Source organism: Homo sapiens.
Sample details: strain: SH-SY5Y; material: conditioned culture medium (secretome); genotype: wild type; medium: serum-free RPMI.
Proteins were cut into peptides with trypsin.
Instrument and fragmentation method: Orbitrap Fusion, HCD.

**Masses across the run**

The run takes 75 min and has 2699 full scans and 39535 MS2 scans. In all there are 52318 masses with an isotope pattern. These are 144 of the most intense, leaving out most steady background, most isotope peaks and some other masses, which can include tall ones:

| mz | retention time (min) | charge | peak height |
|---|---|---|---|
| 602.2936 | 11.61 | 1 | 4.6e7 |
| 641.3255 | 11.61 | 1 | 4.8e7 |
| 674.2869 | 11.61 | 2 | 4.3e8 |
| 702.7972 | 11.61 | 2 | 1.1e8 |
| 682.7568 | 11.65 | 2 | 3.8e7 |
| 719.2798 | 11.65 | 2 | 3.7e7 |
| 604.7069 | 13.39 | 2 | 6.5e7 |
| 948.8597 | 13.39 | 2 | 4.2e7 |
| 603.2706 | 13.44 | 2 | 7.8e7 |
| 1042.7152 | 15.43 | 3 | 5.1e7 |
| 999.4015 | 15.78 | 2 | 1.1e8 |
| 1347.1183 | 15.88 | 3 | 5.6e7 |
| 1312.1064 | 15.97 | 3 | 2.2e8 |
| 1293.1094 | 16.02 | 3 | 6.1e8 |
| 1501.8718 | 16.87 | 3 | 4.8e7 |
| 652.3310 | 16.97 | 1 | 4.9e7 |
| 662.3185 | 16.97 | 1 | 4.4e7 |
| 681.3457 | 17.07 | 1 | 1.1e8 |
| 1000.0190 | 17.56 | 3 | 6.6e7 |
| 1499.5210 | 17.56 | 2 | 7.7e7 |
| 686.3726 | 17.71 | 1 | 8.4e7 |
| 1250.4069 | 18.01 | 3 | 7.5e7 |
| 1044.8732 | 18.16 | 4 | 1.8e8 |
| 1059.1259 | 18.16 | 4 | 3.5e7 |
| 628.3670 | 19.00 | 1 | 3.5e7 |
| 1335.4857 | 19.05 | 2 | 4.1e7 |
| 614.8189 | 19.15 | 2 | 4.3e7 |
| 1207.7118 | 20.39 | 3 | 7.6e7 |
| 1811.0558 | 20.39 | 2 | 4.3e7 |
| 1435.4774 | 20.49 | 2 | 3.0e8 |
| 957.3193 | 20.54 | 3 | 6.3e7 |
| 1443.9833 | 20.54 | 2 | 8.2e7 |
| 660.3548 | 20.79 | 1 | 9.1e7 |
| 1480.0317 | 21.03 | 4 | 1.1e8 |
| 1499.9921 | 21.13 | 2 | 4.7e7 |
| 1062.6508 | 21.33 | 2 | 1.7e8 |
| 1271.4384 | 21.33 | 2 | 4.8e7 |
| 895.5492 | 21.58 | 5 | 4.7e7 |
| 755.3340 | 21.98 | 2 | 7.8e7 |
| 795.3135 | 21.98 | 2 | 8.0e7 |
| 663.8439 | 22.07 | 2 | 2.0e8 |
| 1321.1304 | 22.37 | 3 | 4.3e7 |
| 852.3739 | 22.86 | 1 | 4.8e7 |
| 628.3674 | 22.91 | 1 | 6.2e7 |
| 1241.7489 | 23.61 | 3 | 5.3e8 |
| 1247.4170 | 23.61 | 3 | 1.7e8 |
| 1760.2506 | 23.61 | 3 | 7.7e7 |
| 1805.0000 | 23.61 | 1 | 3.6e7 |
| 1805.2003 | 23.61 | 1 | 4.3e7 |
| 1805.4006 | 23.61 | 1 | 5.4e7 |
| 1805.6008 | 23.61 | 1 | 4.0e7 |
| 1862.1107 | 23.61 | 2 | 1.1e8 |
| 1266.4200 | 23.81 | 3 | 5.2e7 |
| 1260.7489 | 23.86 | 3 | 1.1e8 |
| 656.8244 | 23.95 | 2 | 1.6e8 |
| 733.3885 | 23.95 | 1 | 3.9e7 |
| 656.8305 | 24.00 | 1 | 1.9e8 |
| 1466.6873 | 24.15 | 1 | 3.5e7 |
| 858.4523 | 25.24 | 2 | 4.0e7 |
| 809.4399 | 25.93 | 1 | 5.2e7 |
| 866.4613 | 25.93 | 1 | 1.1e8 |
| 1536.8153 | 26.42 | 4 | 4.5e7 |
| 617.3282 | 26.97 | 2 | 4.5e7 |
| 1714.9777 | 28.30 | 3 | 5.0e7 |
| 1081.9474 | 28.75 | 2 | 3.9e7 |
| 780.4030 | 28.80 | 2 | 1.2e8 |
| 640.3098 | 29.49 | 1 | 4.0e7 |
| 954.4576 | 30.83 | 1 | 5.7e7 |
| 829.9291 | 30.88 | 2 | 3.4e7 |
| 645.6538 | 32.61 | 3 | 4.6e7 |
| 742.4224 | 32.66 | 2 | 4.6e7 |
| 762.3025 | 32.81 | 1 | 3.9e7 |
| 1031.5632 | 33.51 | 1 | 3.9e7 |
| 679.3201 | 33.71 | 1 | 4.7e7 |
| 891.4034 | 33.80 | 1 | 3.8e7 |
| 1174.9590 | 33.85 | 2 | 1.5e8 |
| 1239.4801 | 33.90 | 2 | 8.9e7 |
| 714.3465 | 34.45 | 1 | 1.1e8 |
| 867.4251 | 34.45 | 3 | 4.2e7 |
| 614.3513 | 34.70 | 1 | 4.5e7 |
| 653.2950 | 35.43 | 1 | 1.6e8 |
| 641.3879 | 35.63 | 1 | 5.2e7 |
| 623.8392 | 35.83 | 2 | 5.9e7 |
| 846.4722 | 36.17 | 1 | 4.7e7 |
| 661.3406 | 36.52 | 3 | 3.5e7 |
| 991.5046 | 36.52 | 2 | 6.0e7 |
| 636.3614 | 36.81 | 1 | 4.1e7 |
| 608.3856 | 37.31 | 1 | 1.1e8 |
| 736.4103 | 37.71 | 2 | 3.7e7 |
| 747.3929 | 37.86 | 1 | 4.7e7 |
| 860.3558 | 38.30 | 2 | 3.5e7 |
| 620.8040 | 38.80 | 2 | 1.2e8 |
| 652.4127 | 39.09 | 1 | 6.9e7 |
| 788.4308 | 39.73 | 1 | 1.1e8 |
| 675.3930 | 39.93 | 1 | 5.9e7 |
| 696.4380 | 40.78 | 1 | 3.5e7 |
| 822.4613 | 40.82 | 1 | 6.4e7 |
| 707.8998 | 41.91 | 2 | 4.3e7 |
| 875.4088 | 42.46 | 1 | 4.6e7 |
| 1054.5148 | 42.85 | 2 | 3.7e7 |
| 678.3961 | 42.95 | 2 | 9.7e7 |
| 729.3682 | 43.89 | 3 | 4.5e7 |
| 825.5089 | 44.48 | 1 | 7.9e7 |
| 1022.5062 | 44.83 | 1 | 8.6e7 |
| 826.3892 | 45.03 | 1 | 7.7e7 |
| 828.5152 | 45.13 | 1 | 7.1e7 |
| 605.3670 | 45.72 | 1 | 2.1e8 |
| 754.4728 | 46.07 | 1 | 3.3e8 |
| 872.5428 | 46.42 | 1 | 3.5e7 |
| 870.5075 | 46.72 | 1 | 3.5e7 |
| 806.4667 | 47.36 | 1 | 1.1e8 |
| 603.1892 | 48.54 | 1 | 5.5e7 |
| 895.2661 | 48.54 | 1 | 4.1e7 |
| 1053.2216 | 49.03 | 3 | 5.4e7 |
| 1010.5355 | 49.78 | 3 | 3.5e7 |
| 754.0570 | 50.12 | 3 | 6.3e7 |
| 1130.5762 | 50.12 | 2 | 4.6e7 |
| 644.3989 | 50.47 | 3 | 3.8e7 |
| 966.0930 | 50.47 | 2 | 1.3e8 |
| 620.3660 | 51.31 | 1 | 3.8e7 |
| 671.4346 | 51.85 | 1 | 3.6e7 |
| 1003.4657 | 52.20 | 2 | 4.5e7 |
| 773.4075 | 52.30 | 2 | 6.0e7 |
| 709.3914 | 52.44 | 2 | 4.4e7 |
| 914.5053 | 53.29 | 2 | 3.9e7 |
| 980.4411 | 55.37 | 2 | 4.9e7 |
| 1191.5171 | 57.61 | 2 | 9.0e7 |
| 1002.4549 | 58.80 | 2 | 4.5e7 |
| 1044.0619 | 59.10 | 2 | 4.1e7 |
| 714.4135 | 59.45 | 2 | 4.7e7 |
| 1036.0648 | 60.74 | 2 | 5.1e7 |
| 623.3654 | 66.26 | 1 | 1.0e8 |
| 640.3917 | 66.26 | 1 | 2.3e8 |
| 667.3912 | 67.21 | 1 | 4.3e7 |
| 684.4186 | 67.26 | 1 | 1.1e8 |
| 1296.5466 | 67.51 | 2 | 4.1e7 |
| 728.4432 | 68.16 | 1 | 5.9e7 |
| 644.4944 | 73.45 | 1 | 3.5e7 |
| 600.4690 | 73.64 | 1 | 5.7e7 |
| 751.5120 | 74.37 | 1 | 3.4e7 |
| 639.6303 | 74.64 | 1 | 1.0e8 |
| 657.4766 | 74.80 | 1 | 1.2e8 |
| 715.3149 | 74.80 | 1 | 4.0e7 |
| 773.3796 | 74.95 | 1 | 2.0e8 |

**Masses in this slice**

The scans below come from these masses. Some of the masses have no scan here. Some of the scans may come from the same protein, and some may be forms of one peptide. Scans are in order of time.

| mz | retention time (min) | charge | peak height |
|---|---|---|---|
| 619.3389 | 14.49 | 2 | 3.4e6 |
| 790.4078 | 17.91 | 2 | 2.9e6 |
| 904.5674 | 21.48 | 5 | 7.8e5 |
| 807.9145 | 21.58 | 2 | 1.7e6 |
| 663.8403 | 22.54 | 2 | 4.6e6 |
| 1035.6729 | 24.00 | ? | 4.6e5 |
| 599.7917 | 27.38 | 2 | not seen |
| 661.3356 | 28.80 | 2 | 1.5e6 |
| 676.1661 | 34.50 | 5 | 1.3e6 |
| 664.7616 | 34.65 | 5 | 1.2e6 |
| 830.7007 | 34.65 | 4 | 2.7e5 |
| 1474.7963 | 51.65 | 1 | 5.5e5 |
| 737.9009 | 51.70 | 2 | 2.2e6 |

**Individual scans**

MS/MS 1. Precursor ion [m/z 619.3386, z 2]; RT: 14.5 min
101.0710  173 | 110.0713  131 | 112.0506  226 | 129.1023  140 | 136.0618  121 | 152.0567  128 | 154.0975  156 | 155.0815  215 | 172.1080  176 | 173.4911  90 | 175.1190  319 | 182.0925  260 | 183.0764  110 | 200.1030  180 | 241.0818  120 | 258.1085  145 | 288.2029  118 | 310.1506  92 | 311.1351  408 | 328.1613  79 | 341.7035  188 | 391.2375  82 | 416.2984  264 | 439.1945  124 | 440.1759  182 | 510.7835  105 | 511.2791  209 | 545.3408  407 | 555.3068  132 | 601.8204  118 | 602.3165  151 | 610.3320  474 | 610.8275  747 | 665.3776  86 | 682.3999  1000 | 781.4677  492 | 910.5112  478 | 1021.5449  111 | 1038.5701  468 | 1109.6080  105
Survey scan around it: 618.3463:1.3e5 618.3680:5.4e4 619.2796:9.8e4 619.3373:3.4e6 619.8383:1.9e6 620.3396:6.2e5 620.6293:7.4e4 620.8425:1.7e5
Ranked matches:
* QAQEVHEKLR, secure, 99%
Protein: Triosephosphate isomerase (TPI1, P60174)
Explained peaks: 101.0710 -> a1+, 110.0713 -> H immonium, 172.1080 -> a2+, 175.1190 -> y1+, 182.0925 -> b2-H2O+, 183.0764 -> b2-NH3+, 200.1030 -> b2+, 258.1085 -> int. QE, 288.2029 -> y2+, 310.1506 -> b3-H2O+, 311.1351 -> b3-NH3+, 328.1613 -> b3+, 341.7035 -> y5++, 391.2375 -> y6++, 416.2984 -> y3+, 439.1945 -> b4-H2O+, 440.1759 -> b4-NH3+, 510.7835 -> y8-H2O++, 511.2791 -> y8-NH3++, 545.3408 -> y4+, 555.3068 -> y9++, 610.3320 -> parent-H2O++, 610.8275 -> parent-NH3++, 665.3776 -> y5-NH3+, 682.3999 -> y5+, 781.4677 -> y6+, 910.5112 -> y7+, 1021.5449 -> y8-NH3+, 1038.5701 -> y8+, 1109.6080 -> y9+

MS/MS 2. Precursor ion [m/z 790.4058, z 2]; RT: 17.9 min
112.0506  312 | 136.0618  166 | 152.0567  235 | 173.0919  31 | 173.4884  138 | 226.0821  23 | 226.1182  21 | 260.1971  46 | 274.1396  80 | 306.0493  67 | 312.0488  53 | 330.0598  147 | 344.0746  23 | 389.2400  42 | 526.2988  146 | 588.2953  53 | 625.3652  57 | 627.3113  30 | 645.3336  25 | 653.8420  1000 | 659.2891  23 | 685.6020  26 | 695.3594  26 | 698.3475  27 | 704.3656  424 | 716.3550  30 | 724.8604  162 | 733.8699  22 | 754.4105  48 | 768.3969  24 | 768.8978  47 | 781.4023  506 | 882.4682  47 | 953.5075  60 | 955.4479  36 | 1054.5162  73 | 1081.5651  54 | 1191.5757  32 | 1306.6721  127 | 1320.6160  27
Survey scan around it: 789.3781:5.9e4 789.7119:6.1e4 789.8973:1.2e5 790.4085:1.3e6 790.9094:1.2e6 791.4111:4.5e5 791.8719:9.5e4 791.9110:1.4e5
Ranked matches:
* TATPQQAQEVHEKL, secure, 99%
Protein: Triosephosphate isomerase (TPI1, P60174)
Explained peaks: 173.0919 -> b2+, 226.1182 -> int. PQ, 260.1971 -> y2+, 274.1396 -> b3+, 389.2400 -> y3+, 526.2988 -> y4+, 625.3652 -> y5+, 627.3113 -> b6+, 645.3336 -> y11-NH3++, 653.8420 -> y11++, 695.3594 -> y12-H2O++, 698.3475 -> b7+, 704.3656 -> y12++, 724.8604 -> b13++, 754.4105 -> y6+, 781.4023 -> parent-H2O++, 882.4682 -> y7+, 953.5075 -> y8+, 955.4479 -> b9+, 1054.5162 -> b10+, 1081.5651 -> y9+, 1191.5757 -> b11+, 1306.6721 -> y11+, 1320.6160 -> b12+

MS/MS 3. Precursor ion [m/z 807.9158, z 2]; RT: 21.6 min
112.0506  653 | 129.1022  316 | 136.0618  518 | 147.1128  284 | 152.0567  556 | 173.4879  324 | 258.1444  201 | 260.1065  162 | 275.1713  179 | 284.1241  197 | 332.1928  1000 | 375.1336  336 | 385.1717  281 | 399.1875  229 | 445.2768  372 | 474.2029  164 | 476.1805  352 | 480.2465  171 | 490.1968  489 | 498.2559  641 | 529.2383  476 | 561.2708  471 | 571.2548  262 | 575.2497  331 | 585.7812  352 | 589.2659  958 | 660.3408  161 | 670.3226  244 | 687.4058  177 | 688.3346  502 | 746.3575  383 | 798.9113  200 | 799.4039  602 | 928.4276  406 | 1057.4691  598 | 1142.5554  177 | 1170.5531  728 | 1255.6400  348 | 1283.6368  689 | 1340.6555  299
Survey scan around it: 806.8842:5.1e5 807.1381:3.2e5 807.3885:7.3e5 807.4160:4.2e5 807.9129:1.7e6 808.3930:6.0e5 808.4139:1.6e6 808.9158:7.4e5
Ranked matches:
* RHVFGESDELIGQK, probable, 90%
Protein: Triosephosphate isomerase (TPI1, P60174)
Explained peaks: 129.1022 -> y1-H2O+, 147.1128 -> y1+, 258.1444 -> y2-NH3+, 275.1713 -> y2+, 332.1928 -> y3+, 445.2768 -> y4+, 529.2383 -> b9++, 585.7812 -> b10++, 687.4058 -> y6+, 798.9113 -> parent-H2O++, 799.4039 -> parent-NH3++, 928.4276 -> b8+, 1057.4691 -> b9+, 1142.5554 -> a10+, 1170.5531 -> b10+, 1255.6400 -> a11+, 1283.6368 -> b11+, 1340.6555 -> b12+

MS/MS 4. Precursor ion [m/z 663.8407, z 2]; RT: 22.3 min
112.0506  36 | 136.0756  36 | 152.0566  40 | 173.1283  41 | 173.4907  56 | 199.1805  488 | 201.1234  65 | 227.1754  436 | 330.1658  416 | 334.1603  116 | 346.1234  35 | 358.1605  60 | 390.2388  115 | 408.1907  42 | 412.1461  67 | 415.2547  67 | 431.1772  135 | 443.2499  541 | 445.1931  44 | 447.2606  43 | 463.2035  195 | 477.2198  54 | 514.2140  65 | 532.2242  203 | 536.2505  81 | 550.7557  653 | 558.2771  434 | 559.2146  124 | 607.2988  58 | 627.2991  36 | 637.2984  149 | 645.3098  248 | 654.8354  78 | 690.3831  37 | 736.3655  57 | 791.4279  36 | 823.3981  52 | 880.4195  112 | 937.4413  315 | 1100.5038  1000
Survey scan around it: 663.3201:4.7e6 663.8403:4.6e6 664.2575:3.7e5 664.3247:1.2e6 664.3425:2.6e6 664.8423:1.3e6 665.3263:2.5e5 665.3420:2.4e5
Ranked matches:
* IIYGGSVTGATC[Carbamidomethyl]K, secure, 99%
Protein: Triosephosphate isomerase (TPI1, P60174)
Explained peaks: 136.0756 -> Y immonium, 173.1283 -> int. VT-CO, 199.1805 -> a2+, 201.1234 -> int. VT, 227.1754 -> b2+, 390.2388 -> b3+, 408.1907 -> y3+, 447.2606 -> b4+, 536.2505 -> y5+, 550.7557 -> y11++, 607.2988 -> y12++, 637.2984 -> y6+, 654.8354 -> parent-H2O++, 690.3831 -> b7+, 736.3655 -> y7+, 791.4279 -> b8+, 823.3981 -> y8+, 880.4195 -> y9+, 937.4413 -> y10+, 1100.5038 -> y11+

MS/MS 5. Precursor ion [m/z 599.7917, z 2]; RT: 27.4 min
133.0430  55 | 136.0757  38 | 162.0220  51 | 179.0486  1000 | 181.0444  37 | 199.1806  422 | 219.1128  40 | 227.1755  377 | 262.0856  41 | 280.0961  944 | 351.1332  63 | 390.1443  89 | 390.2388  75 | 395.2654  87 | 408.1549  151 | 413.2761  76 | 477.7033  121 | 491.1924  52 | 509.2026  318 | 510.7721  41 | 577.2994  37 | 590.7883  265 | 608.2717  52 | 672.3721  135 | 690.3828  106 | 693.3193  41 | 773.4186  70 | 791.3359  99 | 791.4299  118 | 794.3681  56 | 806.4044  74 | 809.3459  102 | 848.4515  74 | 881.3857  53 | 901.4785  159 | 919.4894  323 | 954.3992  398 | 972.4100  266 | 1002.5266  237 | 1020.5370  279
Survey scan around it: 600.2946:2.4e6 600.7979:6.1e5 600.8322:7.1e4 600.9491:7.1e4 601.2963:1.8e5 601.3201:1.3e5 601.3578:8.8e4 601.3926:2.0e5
Compared with scan 4, this peptide measures about 128.10 Da lighter. The peaks in common include that scan's b2+, b3+, b7+ and b8+. Shifted by that mass: scan 4's y3+ to 280.0961 (y2+ here), y5+ to 408.1549 (y4+ here), y6+ to 509.2026 (y5+ here), y7+ to 608.2717 (y6+ here), y10+ to 809.3459 (y9+ here).
Ranked matches:
* IIYGGSVTGATC[Carbamidomethyl], secure, 99%
Protein: Triosephosphate isomerase (TPI1, P60174)
Explained peaks: 133.0430 -> C(cam) immonium, 136.0757 -> Y immonium, 179.0486 -> y1+, 199.1806 -> a2+, 227.1755 -> b2+, 262.0856 -> y2-H2O+, 280.0961 -> y2+, 351.1332 -> y3+, 390.1443 -> y4-H2O+, 390.2388 -> b3+, 408.1549 -> y4+, 491.1924 -> y5-H2O+, 509.2026 -> y5+, 590.7883 -> parent-H2O++, 608.2717 -> y6+, 672.3721 -> b7-H2O+, 690.3828 -> b7+, 773.4186 -> b8-H2O+, 791.3359 -> y9-H2O+, 791.4299 -> b8+, 809.3459 -> y9+, 848.4515 -> b9+, 901.4785 -> b10-H2O+, 919.4894 -> b10+, 954.3992 -> y10-H2O+, 972.4100 -> y10+, 1002.5266 -> b11-H2O+, 1020.5370 -> b11+

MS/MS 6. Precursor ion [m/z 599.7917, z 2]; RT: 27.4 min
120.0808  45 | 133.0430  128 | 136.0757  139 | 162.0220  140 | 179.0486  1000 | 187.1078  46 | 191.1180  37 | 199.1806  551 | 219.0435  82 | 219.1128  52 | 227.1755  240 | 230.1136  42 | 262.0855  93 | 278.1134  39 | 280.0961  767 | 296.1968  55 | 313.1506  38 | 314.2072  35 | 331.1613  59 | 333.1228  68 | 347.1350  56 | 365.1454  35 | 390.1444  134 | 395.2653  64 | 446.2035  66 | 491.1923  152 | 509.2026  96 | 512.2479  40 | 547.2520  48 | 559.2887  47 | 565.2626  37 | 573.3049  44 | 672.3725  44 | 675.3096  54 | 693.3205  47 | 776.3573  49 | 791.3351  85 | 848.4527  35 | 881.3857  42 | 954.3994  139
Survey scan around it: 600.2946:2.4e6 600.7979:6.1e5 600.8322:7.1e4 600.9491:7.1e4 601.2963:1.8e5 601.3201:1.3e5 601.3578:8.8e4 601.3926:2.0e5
The same precursor as scan 5 and at about the same time. Recurring here: scan 5's b2+, b9+, y1+, y2+ and y5+.
Ranked matches:
* IIYGGSVTGATC[Carbamidomethyl], probable, 90%
Protein: Triosephosphate isomerase (TPI1, P60174)
Explained peaks: 133.0430 -> C(cam) immonium, 136.0757 -> Y immonium, 179.0486 -> y1+, 187.1078 -> int. SV, 199.1806 -> a2+, 227.1755 -> b2+, 230.1136 -> int. TGA, 262.0855 -> y2-H2O+, 278.1134 -> int. YGG, 280.0961 -> y2+, 331.1613 -> int. TGAT, 333.1228 -> y3-H2O+, 365.1454 -> int. YGGS, 390.1444 -> y4-H2O+, 491.1923 -> y5-H2O+, 509.2026 -> y5+, 573.3049 -> b6-H2O+, 672.3725 -> b7-H2O+, 791.3351 -> y9-H2O+, 848.4527 -> b9+, 954.3994 -> y10-H2O+

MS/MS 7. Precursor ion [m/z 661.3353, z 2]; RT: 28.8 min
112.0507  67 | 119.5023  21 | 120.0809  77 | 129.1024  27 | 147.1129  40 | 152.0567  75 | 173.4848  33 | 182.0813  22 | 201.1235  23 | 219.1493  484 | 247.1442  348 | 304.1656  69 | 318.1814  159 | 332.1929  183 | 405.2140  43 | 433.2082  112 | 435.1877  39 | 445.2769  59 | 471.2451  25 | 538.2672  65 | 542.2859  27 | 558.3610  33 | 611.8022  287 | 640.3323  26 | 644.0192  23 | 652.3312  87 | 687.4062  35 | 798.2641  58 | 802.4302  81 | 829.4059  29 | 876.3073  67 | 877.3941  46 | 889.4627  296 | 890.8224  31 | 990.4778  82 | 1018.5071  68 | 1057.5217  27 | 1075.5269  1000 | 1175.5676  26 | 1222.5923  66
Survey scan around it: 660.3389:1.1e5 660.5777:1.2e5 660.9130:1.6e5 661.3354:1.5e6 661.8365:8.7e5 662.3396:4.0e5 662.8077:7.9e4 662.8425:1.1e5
Compared with scan 3, this peptide measures about 293.16 Da lighter. Recurring here: scan 3's y1+, y3+, y4+ and y6+. Moved by the same mass: scan 3's b10+ to 877.3941 (b8+ here), b11+ to 990.4778 (b9+ here).
Ranked matches:
* VFGESDELIGQK, secure, 99%
Protein: Triosephosphate isomerase (TPI1, P60174)
Explained peaks: 120.0809 -> F immonium, 129.1024 -> y1-H2O+, 147.1129 -> y1+, 219.1493 -> a2+, 247.1442 -> b2+, 304.1656 -> b3+, 332.1929 -> y3+, 405.2140 -> a4+, 433.2082 -> b4+, 445.2769 -> y4+, 471.2451 -> int. DELI, 538.2672 -> y10++, 558.3610 -> y5+, 611.8022 -> y11++, 652.3312 -> parent-H2O++, 687.4062 -> y6+, 802.4302 -> y7+, 877.3941 -> b8+, 889.4627 -> y8+, 990.4778 -> b9+, 1018.5071 -> y9+, 1057.5217 -> y10-H2O+, 1075.5269 -> y10+, 1175.5676 -> b11+, 1222.5923 -> y11+

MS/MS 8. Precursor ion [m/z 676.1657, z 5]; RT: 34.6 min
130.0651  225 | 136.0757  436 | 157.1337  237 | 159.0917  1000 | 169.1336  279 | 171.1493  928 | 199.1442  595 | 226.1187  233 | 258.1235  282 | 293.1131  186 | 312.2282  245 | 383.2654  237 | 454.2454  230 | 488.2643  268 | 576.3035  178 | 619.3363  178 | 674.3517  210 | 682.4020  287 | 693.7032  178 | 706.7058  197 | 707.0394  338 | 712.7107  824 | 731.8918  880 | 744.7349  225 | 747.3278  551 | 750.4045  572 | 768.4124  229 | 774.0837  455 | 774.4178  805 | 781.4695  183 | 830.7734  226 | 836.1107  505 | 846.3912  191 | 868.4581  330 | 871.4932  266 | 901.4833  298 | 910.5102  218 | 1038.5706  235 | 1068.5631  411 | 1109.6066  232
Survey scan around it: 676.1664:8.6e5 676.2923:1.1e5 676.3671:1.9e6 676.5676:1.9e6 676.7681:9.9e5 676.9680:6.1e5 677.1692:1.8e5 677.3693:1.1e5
Compared with scan 1, this peptide measures about 2139.13 Da heavier. Shared peaks include scan 1's y5+, y6+, y7+, y8+ and y9+.
Ranked matches:
* VVLAYEPVWAIGTGK[Carbamidomethyl]TATPQQAQEVHEKLR, favoured, 70%
Protein: Triosephosphate isomerase (TPI1, P60174), if the peptide is right
Explained peaks: 136.0757 -> Y immonium, 159.0917 -> W immonium, 171.1493 -> a2+, 199.1442 -> b2+, 226.1187 -> int. PQ, 258.1235 -> int. WA, 293.1131 -> int. YE, 312.2282 -> b3+, 383.2654 -> b4+, 454.2454 -> int. PVWA, 488.2643 -> y12+++, 619.3363 -> y10++, 682.4020 -> y5+, 693.7032 -> y18+++, 712.7107 -> y19+++, 731.8918 -> y12++, 750.4045 -> y20+++, 774.0837 -> y21+++, 774.4178 -> y21+++ isotope, 781.4695 -> y6+, 836.1107 -> y22+++, 868.4581 -> y15++, 871.4932 -> b8+, 901.4833 -> y24+++, 910.5102 -> y7+, 1038.5706 -> y8+, 1068.5631 -> y19++, 1109.6066 -> y9+

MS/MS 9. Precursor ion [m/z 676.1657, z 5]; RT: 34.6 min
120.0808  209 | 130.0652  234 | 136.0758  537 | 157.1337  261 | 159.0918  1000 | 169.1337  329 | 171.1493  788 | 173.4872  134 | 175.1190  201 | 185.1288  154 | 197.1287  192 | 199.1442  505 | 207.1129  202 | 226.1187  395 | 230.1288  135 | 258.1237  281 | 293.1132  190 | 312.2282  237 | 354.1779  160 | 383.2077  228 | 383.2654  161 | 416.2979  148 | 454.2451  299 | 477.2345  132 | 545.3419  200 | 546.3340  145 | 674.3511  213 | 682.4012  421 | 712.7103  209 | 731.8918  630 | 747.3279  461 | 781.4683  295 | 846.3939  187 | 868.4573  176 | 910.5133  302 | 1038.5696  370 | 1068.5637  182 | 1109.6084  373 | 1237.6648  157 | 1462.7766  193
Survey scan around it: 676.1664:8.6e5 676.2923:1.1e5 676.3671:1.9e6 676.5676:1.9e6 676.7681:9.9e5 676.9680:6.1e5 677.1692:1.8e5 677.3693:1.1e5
Compared with scan 1, the neutral mass is about 2139.13 Da heavier. The peaks in common include that scan's y1+, y3+, y4+, y5+, y6+, y7+, y8+ and y9+.
Ranked matches:
* VVLAYEPVWAIGTGK[Carbamidomethyl]TATPQQAQEVHEKLR, favoured, 70%
Protein: Triosephosphate isomerase (TPI1, P60174), if the peptide is right
Explained peaks: 136.0758 -> Y immonium, 157.1337 -> int. LA-CO, 159.0918 -> W immonium, 169.1337 -> int. PV-CO, 171.1493 -> a2+, 175.1190 -> y1+, 185.1288 -> int. LA, 197.1287 -> int. PV, 199.1442 -> b2+, 226.1187 -> int. PQ, 230.1288 -> int. WA-CO, 258.1237 -> int. WA, 293.1132 -> int. YE, 312.2282 -> b3+, 354.1779 -> int. PQQ, 383.2077 -> int. PVW, 383.2654 -> b4+, 416.2979 -> y3+, 454.2451 -> int. PVWA, 477.2345 -> int. LAYE, 545.3419 -> y4+, 546.3340 -> b5+, 682.4012 -> y5+, 712.7103 -> y19+++, 731.8918 -> y12++, 781.4683 -> y6+, 868.4573 -> y15++, 910.5133 -> y7+, 1038.5696 -> y8+, 1068.5637 -> y19++, 1109.6084 -> y9+, 1237.6648 -> y10+, 1462.7766 -> y12+

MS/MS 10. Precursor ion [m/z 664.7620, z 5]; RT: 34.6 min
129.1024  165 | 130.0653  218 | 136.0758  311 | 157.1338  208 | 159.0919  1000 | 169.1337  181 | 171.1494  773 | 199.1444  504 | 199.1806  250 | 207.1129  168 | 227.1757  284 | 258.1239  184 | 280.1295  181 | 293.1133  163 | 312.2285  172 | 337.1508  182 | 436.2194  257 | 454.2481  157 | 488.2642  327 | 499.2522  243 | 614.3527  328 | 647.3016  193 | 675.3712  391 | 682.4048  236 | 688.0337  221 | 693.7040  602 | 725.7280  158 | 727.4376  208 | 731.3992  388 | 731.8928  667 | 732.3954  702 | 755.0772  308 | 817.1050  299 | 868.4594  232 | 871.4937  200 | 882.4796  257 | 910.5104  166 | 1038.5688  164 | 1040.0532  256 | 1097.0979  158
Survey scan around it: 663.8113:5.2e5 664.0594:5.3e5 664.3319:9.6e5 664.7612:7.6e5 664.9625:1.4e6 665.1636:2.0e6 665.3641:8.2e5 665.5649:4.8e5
Against scan 1, the neutral mass is about 2082.11 Da heavier. Recurring here: that scan's y5+, y7+ and y8+.
Ranked matches:
* VVLAYEPVWAIGTGKTATPQQAQEVHEKLR, probable, 90%
Protein: Triosephosphate isomerase (TPI1, P60174)
Explained peaks: 136.0758 -> Y immonium, 159.0919 -> W immonium, 171.1494 -> a2+, 199.1444 -> b2+, 258.1239 -> int. WA, 293.1133 -> int. YE, 312.2285 -> b3+, 454.2481 -> int. PVWA, 488.2642 -> y12+++, 675.3712 -> b6+, 682.4048 -> y5+, 693.7040 -> y19+++, 731.3992 -> y20+++, 731.8928 -> y12++, 732.3954 -> y12++ isotope, 755.0772 -> y21+++, 817.1050 -> y22+++, 868.4594 -> y15++, 871.4937 -> b8+, 882.4796 -> y24+++, 910.5104 -> y7+, 1038.5688 -> y8+, 1040.0532 -> y19++, 1097.0979 -> b21-H2O++

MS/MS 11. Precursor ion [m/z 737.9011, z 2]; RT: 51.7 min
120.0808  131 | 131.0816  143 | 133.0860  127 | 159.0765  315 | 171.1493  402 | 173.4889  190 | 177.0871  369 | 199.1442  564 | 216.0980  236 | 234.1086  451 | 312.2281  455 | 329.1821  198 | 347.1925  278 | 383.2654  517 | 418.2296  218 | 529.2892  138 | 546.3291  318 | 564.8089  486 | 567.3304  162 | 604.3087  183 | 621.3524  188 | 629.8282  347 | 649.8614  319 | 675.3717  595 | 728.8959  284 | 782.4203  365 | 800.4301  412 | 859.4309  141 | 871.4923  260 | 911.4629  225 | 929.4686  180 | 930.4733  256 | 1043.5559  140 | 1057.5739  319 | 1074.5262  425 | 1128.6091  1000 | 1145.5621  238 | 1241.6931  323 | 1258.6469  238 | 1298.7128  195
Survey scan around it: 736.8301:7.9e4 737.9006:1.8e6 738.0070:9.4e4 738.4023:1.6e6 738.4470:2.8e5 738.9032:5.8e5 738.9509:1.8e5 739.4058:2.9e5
Compared with scan 10, this peptide measures about 1844.99 Da lighter. Shared peaks include that scan's b2+, b3+, b6+ and b8+.
Ranked matches:
* VVLAYEPVWAIGTG, secure, 99%
Protein: Triosephosphate isomerase (TPI1, P60174)
Explained peaks: 159.0765 -> y2-H2O+, 171.1493 -> a2+, 177.0871 -> y2+, 199.1442 -> b2+, 216.0980 -> y3-H2O+, 234.1086 -> y3+, 312.2281 -> b3+, 329.1821 -> y4-H2O+, 347.1925 -> y4+, 383.2654 -> b4+, 418.2296 -> y5+, 546.3291 -> b5+, 567.3304 -> int. PVWAI, 604.3087 -> y6+, 675.3717 -> b6+, 728.8959 -> parent-H2O++, 782.4203 -> y8-H2O+, 800.4301 -> y8+, 871.4923 -> b8+, 911.4629 -> y9-H2O+, 929.4686 -> y9+, 1057.5739 -> b9+, 1074.5262 -> y10-H2O+, 1128.6091 -> b10+, 1145.5621 -> y11-H2O+, 1241.6931 -> b11+, 1258.6469 -> y12-H2O+, 1298.7128 -> b12+

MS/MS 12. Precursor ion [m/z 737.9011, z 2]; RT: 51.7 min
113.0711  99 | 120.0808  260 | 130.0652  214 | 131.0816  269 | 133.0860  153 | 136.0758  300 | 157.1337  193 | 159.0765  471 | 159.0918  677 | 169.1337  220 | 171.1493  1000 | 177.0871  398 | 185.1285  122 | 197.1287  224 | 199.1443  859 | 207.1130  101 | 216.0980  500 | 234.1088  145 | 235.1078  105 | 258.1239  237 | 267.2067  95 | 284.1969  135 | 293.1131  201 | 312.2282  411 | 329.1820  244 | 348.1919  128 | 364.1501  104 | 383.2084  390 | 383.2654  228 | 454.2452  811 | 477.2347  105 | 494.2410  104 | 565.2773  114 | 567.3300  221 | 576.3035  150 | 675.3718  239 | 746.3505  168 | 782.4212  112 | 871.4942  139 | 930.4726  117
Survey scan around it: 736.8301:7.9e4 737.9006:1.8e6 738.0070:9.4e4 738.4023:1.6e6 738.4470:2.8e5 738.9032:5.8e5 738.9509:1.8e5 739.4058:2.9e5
Same precursor as scan 11 and at about the same time. The peaks in common include that scan's b2+, b3+, b4+, b6+, b8+, y2+ and y3+.
Ranked matches:
* VVLAYEPVWAIGTG, secure, 99%
Protein: Triosephosphate isomerase (TPI1, P60174)
Explained peaks: 136.0758 -> Y immonium, 157.1337 -> int. LA-CO, 159.0765 -> y2-H2O+, 159.0918 -> W immonium, 169.1337 -> int. PV-CO, 171.1493 -> a2+, 177.0871 -> y2+, 185.1285 -> int. LA, 197.1287 -> int. PV, 199.1443 -> b2+, 207.1130 -> int. AY-CO, 216.0980 -> y3-H2O+, 234.1088 -> y3+, 235.1078 -> int. AY, 258.1239 -> int. WA, 284.1969 -> int. VLA, 293.1131 -> int. YE, 312.2282 -> b3+, 329.1820 -> y4-H2O+, 348.1919 -> int. LAY, 364.1501 -> int. AYE, 383.2084 -> int. PVW, 383.2654 -> b4+, 454.2452 -> int. PVWA, 477.2347 -> int. LAYE, 567.3300 -> int. PVWAI, 675.3718 -> b6+, 782.4212 -> y8-H2O+, 871.4942 -> b8+

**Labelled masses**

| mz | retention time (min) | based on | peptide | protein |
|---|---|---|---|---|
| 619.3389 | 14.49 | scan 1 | QAQEVHEKLR | TPI1 |
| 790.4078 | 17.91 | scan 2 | TATPQQAQEVHEKL | TPI1 |
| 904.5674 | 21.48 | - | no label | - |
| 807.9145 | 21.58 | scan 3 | RHVFGESDELIGQK | TPI1 |
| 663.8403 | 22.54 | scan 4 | IIYGGSVTGATC[Carbamidomethyl]K | TPI1 |
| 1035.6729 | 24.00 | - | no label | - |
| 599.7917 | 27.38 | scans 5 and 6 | IIYGGSVTGATC[Carbamidomethyl] | TPI1 |
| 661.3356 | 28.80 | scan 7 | VFGESDELIGQK | TPI1 |
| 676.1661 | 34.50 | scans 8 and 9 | VVLAYEPVWAIGTGK[Carbamidomethyl]TATPQQAQEVHEKLR (uncertain) | TPI1, if the peptide is right |
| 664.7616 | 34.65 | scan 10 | VVLAYEPVWAIGTGKTATPQQAQEVHEKLR | TPI1 |
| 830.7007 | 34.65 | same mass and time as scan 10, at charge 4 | VVLAYEPVWAIGTGKTATPQQAQEVHEKLR | TPI1 |
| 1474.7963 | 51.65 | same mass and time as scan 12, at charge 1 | VVLAYEPVWAIGTG | TPI1 |
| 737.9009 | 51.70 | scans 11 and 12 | VVLAYEPVWAIGTG | TPI1 |

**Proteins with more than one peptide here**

- Scans 1, 2, 3, 4, 5, 6, 7, 10, 11 and 12: 8 peptides of Triosephosphate isomerase (TPI1, P60174). These scans cover residues 100-113, 161-190 and 207-219 of its 249 residues. Scans 8 and 9 may belong here too.